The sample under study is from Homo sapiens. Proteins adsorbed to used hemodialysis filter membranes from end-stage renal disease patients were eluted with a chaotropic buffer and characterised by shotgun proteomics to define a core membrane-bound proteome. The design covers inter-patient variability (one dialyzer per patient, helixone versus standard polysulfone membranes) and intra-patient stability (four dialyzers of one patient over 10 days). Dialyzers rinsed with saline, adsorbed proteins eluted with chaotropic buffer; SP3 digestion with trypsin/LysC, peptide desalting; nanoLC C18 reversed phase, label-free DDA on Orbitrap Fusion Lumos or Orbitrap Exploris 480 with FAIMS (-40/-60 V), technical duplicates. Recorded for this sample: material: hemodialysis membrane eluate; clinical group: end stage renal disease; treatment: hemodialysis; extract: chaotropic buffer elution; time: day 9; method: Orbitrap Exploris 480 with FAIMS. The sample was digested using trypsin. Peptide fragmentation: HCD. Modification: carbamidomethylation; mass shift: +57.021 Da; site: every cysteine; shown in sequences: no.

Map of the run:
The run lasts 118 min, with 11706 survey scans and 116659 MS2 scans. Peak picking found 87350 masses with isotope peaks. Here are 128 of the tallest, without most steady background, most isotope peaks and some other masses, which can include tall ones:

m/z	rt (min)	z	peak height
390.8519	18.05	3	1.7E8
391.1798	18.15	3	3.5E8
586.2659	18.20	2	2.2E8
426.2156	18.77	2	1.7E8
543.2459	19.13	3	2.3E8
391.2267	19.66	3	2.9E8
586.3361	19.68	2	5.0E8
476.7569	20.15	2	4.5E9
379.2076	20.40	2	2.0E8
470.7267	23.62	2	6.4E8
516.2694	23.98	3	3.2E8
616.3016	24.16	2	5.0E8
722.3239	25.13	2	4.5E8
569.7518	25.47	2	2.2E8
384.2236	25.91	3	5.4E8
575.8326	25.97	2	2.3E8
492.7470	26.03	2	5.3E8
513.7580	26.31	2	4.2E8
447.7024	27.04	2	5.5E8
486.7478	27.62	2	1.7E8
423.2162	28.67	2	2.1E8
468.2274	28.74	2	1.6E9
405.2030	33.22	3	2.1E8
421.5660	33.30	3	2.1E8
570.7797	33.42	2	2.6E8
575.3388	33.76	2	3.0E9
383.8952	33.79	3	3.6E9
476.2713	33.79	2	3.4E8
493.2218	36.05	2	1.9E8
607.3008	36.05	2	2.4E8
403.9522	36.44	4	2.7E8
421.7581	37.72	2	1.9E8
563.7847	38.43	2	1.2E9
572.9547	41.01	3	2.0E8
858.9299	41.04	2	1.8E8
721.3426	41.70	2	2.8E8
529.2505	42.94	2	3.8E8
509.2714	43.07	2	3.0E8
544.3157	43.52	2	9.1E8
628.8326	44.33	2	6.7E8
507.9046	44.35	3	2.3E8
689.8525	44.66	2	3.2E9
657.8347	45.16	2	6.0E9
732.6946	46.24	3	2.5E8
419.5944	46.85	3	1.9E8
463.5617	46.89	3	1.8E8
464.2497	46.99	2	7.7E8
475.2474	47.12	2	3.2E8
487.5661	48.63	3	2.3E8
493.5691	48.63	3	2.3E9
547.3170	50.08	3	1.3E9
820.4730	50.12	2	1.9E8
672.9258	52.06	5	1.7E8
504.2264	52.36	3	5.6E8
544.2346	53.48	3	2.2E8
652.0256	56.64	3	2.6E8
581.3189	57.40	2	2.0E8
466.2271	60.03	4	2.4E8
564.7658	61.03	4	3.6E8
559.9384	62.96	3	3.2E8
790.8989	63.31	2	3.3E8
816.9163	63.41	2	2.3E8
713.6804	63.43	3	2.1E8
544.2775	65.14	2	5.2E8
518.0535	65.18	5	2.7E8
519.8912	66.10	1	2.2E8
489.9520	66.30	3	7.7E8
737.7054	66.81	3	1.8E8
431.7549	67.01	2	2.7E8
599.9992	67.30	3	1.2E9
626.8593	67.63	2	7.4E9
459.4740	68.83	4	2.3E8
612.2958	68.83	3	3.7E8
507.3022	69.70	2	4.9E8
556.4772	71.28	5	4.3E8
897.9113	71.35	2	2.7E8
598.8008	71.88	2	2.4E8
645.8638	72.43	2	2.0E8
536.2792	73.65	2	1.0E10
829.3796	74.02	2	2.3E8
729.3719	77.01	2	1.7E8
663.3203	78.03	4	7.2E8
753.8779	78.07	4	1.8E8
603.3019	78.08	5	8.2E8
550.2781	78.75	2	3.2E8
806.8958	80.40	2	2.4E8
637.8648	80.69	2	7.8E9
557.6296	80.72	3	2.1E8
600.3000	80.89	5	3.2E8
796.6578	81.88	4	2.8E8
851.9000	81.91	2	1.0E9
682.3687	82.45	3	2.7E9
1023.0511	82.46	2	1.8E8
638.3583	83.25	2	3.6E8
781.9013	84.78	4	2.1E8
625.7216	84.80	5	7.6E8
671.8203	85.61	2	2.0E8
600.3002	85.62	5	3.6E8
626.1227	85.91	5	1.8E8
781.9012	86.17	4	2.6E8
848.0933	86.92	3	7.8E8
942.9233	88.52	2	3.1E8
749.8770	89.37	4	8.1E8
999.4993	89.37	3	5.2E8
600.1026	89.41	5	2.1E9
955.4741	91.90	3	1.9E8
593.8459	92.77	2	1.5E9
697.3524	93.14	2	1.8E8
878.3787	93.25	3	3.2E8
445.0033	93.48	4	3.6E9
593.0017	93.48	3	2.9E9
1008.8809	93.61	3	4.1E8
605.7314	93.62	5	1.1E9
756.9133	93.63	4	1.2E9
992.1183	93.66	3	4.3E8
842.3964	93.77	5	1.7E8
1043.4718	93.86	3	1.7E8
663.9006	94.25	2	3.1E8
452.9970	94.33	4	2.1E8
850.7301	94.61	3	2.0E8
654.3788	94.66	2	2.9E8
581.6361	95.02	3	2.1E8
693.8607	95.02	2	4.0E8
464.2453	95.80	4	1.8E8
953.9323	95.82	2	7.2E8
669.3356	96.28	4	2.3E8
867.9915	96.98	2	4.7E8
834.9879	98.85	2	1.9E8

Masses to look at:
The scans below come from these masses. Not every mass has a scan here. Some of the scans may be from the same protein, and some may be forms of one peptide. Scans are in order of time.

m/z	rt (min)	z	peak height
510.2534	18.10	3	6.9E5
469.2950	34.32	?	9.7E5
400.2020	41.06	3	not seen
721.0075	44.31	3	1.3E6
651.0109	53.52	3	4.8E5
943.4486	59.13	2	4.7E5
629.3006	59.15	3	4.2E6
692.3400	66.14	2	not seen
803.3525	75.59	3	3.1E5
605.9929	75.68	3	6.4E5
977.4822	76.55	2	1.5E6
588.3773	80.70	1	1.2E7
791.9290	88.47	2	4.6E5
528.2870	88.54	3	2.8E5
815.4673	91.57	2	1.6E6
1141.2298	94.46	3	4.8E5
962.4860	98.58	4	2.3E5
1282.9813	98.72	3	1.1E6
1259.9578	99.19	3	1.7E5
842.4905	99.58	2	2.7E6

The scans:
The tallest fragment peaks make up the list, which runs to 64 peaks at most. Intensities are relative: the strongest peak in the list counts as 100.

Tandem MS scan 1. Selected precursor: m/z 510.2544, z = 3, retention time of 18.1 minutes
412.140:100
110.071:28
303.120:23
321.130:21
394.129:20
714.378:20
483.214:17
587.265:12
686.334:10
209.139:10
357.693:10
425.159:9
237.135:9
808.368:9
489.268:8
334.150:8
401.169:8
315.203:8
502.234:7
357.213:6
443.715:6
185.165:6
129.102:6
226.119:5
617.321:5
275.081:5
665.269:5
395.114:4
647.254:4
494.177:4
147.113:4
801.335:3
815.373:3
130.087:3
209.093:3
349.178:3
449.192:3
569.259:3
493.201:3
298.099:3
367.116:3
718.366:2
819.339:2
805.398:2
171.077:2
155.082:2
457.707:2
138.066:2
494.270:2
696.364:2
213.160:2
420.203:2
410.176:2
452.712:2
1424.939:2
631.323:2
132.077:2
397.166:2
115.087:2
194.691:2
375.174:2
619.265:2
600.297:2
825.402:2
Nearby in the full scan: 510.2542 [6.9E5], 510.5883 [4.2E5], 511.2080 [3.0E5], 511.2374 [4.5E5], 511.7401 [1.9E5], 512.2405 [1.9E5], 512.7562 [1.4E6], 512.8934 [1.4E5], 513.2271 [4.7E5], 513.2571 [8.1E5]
Annotation: y1-H2O 129.102, y1-NH3 130.087, y1 147.113, y3 315.203, y7-NH3 2+ 349.178, y7 2+ 357.693, y5 489.268, b5-H2O 569.259, b5 587.265, y6-NH3 600.297, y6 617.321, b6 686.334, y7-H2O 696.364, y7 714.378, b7 815.373, y8-H2O 825.402
Best match: KEEEAVEPQSSPAK
ID confidence: confident, 99%
Source protein: Gastric inhibitory polypeptide (GIP, P09681)

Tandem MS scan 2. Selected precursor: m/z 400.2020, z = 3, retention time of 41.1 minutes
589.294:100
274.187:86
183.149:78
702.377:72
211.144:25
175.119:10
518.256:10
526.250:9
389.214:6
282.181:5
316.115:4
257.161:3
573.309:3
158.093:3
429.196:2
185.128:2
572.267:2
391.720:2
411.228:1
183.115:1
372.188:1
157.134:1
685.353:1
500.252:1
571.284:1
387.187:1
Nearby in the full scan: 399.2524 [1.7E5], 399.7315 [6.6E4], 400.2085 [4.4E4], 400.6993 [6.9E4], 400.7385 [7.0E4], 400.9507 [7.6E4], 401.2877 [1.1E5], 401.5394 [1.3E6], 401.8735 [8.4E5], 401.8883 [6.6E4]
Annotation: y1-NH3 158.093, y1 175.119, y2-NH3 257.161, y2 274.187, b3 316.115, b4 429.196
Best match: EADLVHMEVR
ID confidence: likely, 80%
Source protein: VPS10 domain-containing receptor SorCS3 (SORCS3, Q9UPU3), if the peptide is right

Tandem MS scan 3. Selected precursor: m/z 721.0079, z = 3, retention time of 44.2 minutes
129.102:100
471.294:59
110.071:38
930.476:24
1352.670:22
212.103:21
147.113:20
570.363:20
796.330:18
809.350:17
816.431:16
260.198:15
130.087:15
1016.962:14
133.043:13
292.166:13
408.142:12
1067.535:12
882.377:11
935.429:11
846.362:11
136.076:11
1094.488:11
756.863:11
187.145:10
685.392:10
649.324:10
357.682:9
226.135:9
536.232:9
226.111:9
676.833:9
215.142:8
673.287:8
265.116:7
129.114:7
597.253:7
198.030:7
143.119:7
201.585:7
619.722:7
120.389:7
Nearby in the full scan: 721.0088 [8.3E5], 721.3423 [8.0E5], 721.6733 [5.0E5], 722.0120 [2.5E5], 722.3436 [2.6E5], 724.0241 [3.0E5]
Annotation: immonium H 110.071, y1-H2O 129.102, y1-NH3 130.087, immonium C(cam) 133.043, immonium Y 136.076, y1 147.113, internal PN 212.103, y2 260.198, b2 292.166, internal YED 408.142, y4 471.294, b4 536.232, y5 570.363, b5 649.324, b11 2+ 673.287, y12 2+ 676.833, y6 685.392, y13 2+ 756.863, b13 2+ 796.330, b6 809.350, y7 816.431, y8 930.476, y16 2+ 935.429, y17 2+ 1016.962, y9 1067.535, b9 1094.488, y12 1352.670
Best match: KYEDICPSTHNMDVPNIK
ID confidence: confident, 99%
Source protein: Eukaryotic translation initiation factor 5A-1 (EIF5A, P63241) (or a close relative)

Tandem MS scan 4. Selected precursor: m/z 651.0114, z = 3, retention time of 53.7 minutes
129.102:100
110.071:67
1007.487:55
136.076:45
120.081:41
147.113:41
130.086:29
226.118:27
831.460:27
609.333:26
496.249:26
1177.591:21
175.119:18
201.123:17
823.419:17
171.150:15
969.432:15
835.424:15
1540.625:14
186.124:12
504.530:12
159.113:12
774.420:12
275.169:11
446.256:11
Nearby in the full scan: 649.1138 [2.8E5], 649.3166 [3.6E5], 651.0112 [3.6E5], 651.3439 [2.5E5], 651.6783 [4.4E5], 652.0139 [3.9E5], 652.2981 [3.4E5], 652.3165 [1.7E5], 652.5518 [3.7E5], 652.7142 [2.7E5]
Annotation: y1-H2O 129.102, y1-NH3 130.086, y1 147.113, y2 275.169, b4 496.249, b5 609.333, y6 774.420, y7 831.460, b7 835.424, b9 1007.487, b11 1177.591
Best match: [Glu->pyro-Glu]-EDLRLPEGDLGKEIEQK
ID confidence: likely, 65%
Source protein: Eukaryotic translation initiation factor 5A-1 (EIF5A, P63241) (or a close relative), if the peptide is right

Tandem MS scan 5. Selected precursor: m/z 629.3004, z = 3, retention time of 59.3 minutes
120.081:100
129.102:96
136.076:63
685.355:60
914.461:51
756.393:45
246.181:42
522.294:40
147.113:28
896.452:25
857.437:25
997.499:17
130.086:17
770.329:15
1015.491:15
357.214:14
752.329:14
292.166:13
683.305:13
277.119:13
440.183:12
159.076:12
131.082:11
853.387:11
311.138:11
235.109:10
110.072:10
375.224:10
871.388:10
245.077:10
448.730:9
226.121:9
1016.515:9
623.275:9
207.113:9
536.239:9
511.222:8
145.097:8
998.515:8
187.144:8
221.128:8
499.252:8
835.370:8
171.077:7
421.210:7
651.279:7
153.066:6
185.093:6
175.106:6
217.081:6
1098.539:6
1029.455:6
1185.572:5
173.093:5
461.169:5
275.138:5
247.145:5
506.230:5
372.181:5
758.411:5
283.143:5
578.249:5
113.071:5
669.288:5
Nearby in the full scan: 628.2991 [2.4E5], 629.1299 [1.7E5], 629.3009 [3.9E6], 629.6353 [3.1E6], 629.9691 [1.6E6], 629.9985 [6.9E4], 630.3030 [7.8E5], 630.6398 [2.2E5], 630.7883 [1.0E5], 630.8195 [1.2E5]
Annotation: immonium F 120.081, y1-H2O 129.102, y1-NH3 130.086, internal TG-CO 131.082, immonium Y 136.076, internal TA-CO 145.097, y1 147.113, internal TG 159.076, internal TA 173.093, internal FS-CO 207.113, internal ED-CO 217.081, internal FS 235.109, internal ED 245.077, y2 246.181, b2-NH3 275.138, internal FE 277.119, internal YF-CO 283.143, b2 292.166, internal YF 311.138, y3-H2O 357.214, y3 375.224, b3 421.210, internal YFE 440.183, y8-H2O 2+ 448.730, y9-H2O 2+ 499.252, b9-H2O 2+ 506.230, internal AYFE 511.222, y4 522.294, b4 536.239, b5 683.305, y5 685.355, b6-H2O 752.329, y6 756.393, b6 770.329, y7 857.437, b7 871.388, y8-H2O 896.452, y8 914.461, y9-H2O 997.499, b9 1029.455, y10-H2O 1098.539, y11-H2O 1185.572
Best match: YKEDFSTTGTAYFEVK
ID confidence: confident, 99%
Source protein: Complement C5 (C5, P01031)

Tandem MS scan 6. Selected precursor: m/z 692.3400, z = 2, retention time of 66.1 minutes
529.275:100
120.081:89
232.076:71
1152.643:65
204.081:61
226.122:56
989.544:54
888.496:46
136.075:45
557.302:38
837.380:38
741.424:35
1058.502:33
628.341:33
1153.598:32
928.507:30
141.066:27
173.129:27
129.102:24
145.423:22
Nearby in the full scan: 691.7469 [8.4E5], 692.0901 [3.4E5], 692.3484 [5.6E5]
Annotation: immonium F 120.081, immonium Y 136.075, a2 204.081, b2 232.076, y4 529.275, y5 628.341, y6 741.424, y7 888.496, y8 989.544
Best match: CAYTFLVPEQR
ID confidence: confident, 99%
Source protein: Angiopoietin-related protein 1 (ANGPTL1, O95841)

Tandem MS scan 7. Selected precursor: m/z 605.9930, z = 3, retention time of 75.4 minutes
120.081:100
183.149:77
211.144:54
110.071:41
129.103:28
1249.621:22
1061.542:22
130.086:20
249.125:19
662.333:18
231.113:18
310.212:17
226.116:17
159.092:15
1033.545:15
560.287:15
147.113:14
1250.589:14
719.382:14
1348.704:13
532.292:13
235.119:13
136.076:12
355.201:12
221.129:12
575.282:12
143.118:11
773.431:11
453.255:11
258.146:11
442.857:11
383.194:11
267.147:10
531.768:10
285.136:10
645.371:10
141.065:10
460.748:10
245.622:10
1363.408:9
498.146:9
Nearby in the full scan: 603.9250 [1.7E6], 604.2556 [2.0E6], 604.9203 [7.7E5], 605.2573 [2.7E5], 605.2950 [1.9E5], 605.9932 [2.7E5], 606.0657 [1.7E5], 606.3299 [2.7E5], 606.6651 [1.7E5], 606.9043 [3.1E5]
Annotation: none
Best match: unidentified

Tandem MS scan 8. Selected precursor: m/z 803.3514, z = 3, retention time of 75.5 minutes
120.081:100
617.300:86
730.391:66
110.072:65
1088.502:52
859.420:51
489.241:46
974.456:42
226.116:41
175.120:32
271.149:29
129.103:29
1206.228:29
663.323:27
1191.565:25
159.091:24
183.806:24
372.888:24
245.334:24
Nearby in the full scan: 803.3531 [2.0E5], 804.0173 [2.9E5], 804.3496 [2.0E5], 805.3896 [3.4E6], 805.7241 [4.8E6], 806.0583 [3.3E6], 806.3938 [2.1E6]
Annotation: y1 175.120, y4 489.241, y5 617.300, y6 730.391, y7 859.420, y8 974.456, y9 1088.502
Best match: ETVGDLEAMNEMNDELQENAR
ID confidence: probable, 90%
Source protein: Dynactin subunit 1 (DCTN1, Q14203)

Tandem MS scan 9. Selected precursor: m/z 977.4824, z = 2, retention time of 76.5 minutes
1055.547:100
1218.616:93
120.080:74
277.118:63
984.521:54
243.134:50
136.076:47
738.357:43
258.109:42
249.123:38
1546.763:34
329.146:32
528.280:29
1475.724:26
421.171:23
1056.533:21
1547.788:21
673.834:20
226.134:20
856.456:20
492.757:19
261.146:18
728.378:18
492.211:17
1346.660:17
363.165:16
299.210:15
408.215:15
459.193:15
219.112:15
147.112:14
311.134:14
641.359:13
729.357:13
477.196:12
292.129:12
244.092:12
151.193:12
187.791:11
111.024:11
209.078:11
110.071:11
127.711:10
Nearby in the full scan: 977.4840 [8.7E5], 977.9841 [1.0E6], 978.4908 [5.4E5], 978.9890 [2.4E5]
Annotation: immonium F 120.080, immonium Y 136.076, internal AF 219.112, y2-H2O 243.134, internal DQ 244.092, internal FE-CO 249.123, internal QE 258.109, y2 261.146, internal FE 277.118, internal YQ 292.129, b3 299.210, internal QEA-H2O 311.134, internal QEA 329.146, internal QAY 363.165, y3 408.215, internal YQE 421.171, internal EAFE 477.196, internal AYQE 492.211, b9 2+ 492.757, b10 2+ 528.280, b6 641.359, b12 2+ 673.834, b13-H2O 2+ 729.357, b13 2+ 738.357, b8 856.456, b9 984.521, b10 1055.547, b11 1218.616, b12 1346.660, b13 1475.724, b14 1546.763
Best match: KGIVDQSQQAYQEAFEI
ID confidence: confident, 99%
Source protein: 14-3-3 protein zeta/delta (YWHAZ, P63104)

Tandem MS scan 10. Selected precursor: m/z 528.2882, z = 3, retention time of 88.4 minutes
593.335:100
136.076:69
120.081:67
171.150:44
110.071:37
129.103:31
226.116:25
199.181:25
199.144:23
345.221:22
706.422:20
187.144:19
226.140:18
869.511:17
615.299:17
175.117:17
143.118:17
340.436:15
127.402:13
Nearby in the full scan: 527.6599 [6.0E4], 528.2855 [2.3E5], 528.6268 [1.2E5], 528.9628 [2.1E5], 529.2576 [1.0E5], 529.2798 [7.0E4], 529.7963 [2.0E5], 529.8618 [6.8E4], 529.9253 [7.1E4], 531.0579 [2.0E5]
Annotation: immonium F 120.081, immonium Y 136.076, a2 171.150, y1 175.117, b2 199.144, y3 345.221, y5 593.335, b6 615.299, y6 706.422
Best match: VVTEADVYITFGIR
ID confidence: probable, 90%
Source protein: Complement C5 (C5, P01031)

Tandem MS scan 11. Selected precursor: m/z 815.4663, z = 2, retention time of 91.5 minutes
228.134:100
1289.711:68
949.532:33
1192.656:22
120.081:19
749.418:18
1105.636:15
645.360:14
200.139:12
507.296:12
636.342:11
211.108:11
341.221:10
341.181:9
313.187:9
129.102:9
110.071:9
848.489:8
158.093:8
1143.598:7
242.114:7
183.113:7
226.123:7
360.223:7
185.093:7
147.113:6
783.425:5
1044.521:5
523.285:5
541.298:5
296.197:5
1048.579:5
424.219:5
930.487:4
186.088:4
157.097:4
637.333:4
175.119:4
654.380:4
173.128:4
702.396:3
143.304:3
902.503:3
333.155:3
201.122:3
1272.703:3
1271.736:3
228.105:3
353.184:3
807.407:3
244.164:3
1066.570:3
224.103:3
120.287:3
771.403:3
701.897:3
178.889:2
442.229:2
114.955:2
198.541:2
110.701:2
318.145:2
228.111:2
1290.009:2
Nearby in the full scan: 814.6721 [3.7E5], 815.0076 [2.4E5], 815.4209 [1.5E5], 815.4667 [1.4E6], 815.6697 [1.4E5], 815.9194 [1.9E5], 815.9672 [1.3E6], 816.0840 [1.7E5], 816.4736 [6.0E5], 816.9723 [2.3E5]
Annotation: immonium F 120.081, y1-H2O 129.102, y1 147.113, internal GV 157.097, internal VT-CO 173.128, internal VT-H2O 183.113, internal PS 185.093, a2 200.139, internal VT 201.122, b2-NH3 211.108, internal PSG-H2O 224.103, b2 228.134, internal PSG 242.114, internal PSGV 341.181, b3 341.221, y3 360.223, internal PSGVT 442.229, y4 507.296, internal PSGVTV 541.298, y5 636.342, y12 2+ 645.360, y13 2+ 701.897, y13 2+ isotope 702.396, y6 749.418, y7 848.489, y8 949.532, y10 1105.636, y11 1192.656, y12-NH3 1272.703, y12 1289.711
Best match: LNLPSGVTVLEFNVK
ID confidence: confident, 99%
Source protein: Complement C5 (C5, P01031)

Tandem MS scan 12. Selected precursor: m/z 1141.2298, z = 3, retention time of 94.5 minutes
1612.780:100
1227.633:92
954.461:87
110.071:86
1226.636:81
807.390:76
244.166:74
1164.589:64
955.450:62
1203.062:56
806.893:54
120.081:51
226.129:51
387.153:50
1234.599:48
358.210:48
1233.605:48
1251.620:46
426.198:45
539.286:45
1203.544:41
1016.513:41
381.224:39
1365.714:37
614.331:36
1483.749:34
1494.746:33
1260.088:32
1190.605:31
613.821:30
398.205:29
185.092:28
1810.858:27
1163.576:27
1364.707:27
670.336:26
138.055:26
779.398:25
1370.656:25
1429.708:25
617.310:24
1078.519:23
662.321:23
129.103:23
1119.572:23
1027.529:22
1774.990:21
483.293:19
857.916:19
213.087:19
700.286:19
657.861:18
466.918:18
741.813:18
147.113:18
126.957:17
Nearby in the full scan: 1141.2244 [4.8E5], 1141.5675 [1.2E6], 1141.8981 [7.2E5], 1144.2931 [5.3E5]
Annotation: immonium H 110.071, immonium F 120.081, y1-H2O 129.103, y1 147.113, a2 185.092, b2 213.087, y2 244.166, internal FPL 358.210, y3 381.224, internal PSSD 387.153, a4 398.205, b4 426.198, b5 539.286, y10 2+ 613.821, b11-H2O 2+ 617.310, y14 2+ 806.893, b7 807.390, b10 1164.589, y10 1226.636, y10 isotope 1227.633, b11-H2O 1233.605, b11-H2O isotope 1234.599, b11 1251.620, b12 1364.707, b12 isotope 1365.714, y14 1612.780
Best match: [Gln->pyro-Glu]-QTNVLMHFPLSLESQTPSSDPLSCQFLHPK
ID confidence: confident, 99%
Source protein: Apolipoprotein F (APOF, Q13790)

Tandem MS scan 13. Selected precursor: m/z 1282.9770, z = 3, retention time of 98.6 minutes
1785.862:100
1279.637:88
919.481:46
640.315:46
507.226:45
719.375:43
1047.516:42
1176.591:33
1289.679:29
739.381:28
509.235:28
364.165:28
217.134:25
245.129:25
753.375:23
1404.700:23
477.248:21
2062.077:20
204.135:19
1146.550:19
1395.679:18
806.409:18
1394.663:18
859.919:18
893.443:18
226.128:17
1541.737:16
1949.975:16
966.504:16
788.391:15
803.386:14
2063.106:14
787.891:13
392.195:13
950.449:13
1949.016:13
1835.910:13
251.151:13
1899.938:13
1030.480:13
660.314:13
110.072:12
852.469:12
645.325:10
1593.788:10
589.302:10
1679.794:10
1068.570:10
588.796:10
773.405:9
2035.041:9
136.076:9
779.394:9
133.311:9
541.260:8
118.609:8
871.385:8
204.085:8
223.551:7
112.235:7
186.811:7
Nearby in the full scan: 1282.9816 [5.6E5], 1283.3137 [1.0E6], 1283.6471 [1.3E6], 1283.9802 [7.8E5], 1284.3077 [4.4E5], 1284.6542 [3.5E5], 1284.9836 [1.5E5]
Annotation: immonium H 110.072, immonium Y 136.076, y2 204.135, internal PF-CO 217.134, internal PF 245.129, b2 251.151, y3 364.165, internal PFF 392.195, y4 477.248, internal PFFD 507.226, b4 509.235, internal PDTNI 541.260, b10 2+ 588.796, b10 2+ isotope 589.302, y5 640.315, b6 719.375, y6 739.381, b13 2+ 753.375, b14-H2O 2+ 787.891, b7-H2O 788.391, b7 806.409, y7 852.469, b16-H2O 2+ 859.919, y15 2+ 893.443, b8 919.481, y8 966.504, b10 1176.591, y11 1279.637, b11 1289.679, y12 1394.663, b12 1404.700, y13 1541.737, b15 1679.794, y15 1785.862, b17 1835.910, b18 1949.016, b19 2062.077
Best match: HLEEPLSLQELDTSSGVLLPFFDPDTNIVYLCGK
ID confidence: confident, 99%
Source protein: Coronin-1A (CORO1A, P31146)

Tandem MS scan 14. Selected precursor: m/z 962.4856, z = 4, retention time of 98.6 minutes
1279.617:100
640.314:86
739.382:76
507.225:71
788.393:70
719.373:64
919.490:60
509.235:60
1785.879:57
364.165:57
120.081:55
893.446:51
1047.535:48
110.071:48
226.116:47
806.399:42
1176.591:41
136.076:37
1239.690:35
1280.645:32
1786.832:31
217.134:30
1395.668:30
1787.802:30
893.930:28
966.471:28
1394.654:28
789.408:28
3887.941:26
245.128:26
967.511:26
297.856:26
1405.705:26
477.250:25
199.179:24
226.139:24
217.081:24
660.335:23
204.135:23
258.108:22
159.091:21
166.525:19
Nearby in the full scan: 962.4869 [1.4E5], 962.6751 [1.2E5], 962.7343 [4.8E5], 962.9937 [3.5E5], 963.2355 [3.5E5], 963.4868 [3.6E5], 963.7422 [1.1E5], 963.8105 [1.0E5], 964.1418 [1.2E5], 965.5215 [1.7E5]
Same neutral mass as scan 13, at another charge and at about the same time. The peaks in common include scan 13's y3, y4, y5, y6, y11, y12, y15 and y15 2+.
Annotation: immonium H 110.071, immonium F 120.081, immonium Y 136.076, y2 204.135, internal DT 217.081, internal PF-CO 217.134, internal PF 245.128, internal QE 258.108, y3 364.165, y4 477.250, internal PFFD 507.225, b4 509.235, y5 640.314, b6 719.373, y6 739.382, b7-H2O 788.393, b7 806.399, y15 2+ 893.446, b8 919.490, b18-NH3 2+ 966.471, b9 1047.535, b10 1176.591, y11 1279.617, y12 1394.654, y12 isotope 1395.668, y15 1785.879
Best match: HLEEPLSLQELDTSSGVLLPFFDPDTNIVYLCGK
ID confidence: probable, 90%
Source protein: Coronin-1A (CORO1A, P31146)

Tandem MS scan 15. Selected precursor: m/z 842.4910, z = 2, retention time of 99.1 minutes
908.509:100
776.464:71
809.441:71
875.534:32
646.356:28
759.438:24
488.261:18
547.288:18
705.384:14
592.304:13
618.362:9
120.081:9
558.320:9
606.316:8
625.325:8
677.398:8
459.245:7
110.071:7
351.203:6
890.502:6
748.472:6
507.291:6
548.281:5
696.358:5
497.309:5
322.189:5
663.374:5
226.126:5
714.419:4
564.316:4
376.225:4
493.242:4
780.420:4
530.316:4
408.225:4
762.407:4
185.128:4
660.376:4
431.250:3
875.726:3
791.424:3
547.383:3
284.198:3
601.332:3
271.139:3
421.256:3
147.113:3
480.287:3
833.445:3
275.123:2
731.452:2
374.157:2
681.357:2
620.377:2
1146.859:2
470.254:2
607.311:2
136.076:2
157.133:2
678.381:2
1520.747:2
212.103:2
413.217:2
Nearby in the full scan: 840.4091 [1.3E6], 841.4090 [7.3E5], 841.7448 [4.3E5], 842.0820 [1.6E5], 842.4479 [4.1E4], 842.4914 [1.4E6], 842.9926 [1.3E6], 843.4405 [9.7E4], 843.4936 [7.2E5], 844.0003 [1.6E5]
Annotation: immonium H 110.071, immonium F 120.081, y1 147.113, internal AL-CO 157.133, internal AL 185.128, b3 322.189, y9-NH3 2+ 480.287, y5-NH3 547.288, y5 564.316, y6-NH3 660.376, y6 677.398, y7-NH3 759.438, y7 776.464, b8-H2O 890.502, b8 908.509
Best match: HALSIWLSVIVFGNK
ID confidence: possible, 50%
Source protein: Solute carrier family 35 member E2B (SLC35E2B, P0CK96), if the peptide is right

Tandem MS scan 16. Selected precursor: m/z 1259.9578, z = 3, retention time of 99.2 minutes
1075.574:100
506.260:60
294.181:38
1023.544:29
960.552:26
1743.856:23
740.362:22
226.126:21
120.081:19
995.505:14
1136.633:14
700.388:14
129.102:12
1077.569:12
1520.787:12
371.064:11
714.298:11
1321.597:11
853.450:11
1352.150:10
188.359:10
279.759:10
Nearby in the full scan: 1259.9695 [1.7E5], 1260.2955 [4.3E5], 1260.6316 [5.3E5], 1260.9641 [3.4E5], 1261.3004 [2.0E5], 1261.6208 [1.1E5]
Annotation: immonium F 120.081, y1-H2O 129.102, y2 294.181, y4 506.260, b6 700.388, y6 740.362, y7 853.450, b8 960.552, y17 2+ 995.505, y9 1023.544, b9 1075.574, y10 1136.633, b23 2+ 1321.597, y24 2+ 1352.150
Best match: RETVLTFIDPEGSEVDMVEEIDHIGIISFPDFK
ID confidence: probable, 90%
Source protein: Complement C5 (C5, P01031)

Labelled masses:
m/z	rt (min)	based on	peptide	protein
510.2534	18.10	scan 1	KEEEAVEPQSSPAK	GIP
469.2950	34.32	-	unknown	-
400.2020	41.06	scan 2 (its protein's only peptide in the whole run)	EADLVHMEVR (uncertain)	SORCS3, if the peptide is right (rests on one peptide)
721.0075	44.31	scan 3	KYEDICPSTHNMDVPNIK	EIF5A (or a close relative)
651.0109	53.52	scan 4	[Glu->pyro-Glu]-EDLRLPEGDLGKEIEQK (uncertain)	EIF5A (or a close relative), if the peptide is right
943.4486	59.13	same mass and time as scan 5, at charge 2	YKEDFSTTGTAYFEVK	C5
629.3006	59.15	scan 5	YKEDFSTTGTAYFEVK	C5
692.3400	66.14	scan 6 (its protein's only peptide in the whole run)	CAYTFLVPEQR	ANGPTL1 (rests on one peptide)
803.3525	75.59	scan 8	ETVGDLEAMNEMNDELQENAR	DCTN1
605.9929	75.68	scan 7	unknown	-
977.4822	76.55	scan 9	KGIVDQSQQAYQEAFEI	YWHAZ
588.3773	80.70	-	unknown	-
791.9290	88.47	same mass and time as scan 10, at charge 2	VVTEADVYITFGIR	C5
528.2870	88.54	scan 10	VVTEADVYITFGIR	C5
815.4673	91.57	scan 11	LNLPSGVTVLEFNVK	C5
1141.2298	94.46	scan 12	[Gln->pyro-Glu]-QTNVLMHFPLSLESQTPSSDPLSCQFLHPK	APOF
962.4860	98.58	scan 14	HLEEPLSLQELDTSSGVLLPFFDPDTNIVYLCGK	CORO1A
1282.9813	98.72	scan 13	HLEEPLSLQELDTSSGVLLPFFDPDTNIVYLCGK	CORO1A
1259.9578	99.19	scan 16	RETVLTFIDPEGSEVDMVEEIDHIGIISFPDFK	C5
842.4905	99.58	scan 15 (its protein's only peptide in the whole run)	HALSIWLSVIVFGNK (uncertain)	SLC35E2B, if the peptide is right (rests on one peptide)

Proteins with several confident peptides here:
- Scans 5, 10, 11 and 16: 4 peptides of Complement C5 (C5, P01031). These scans cover residues 157-189, 205-220, 259-272 and 422-436 of its 1676 residues.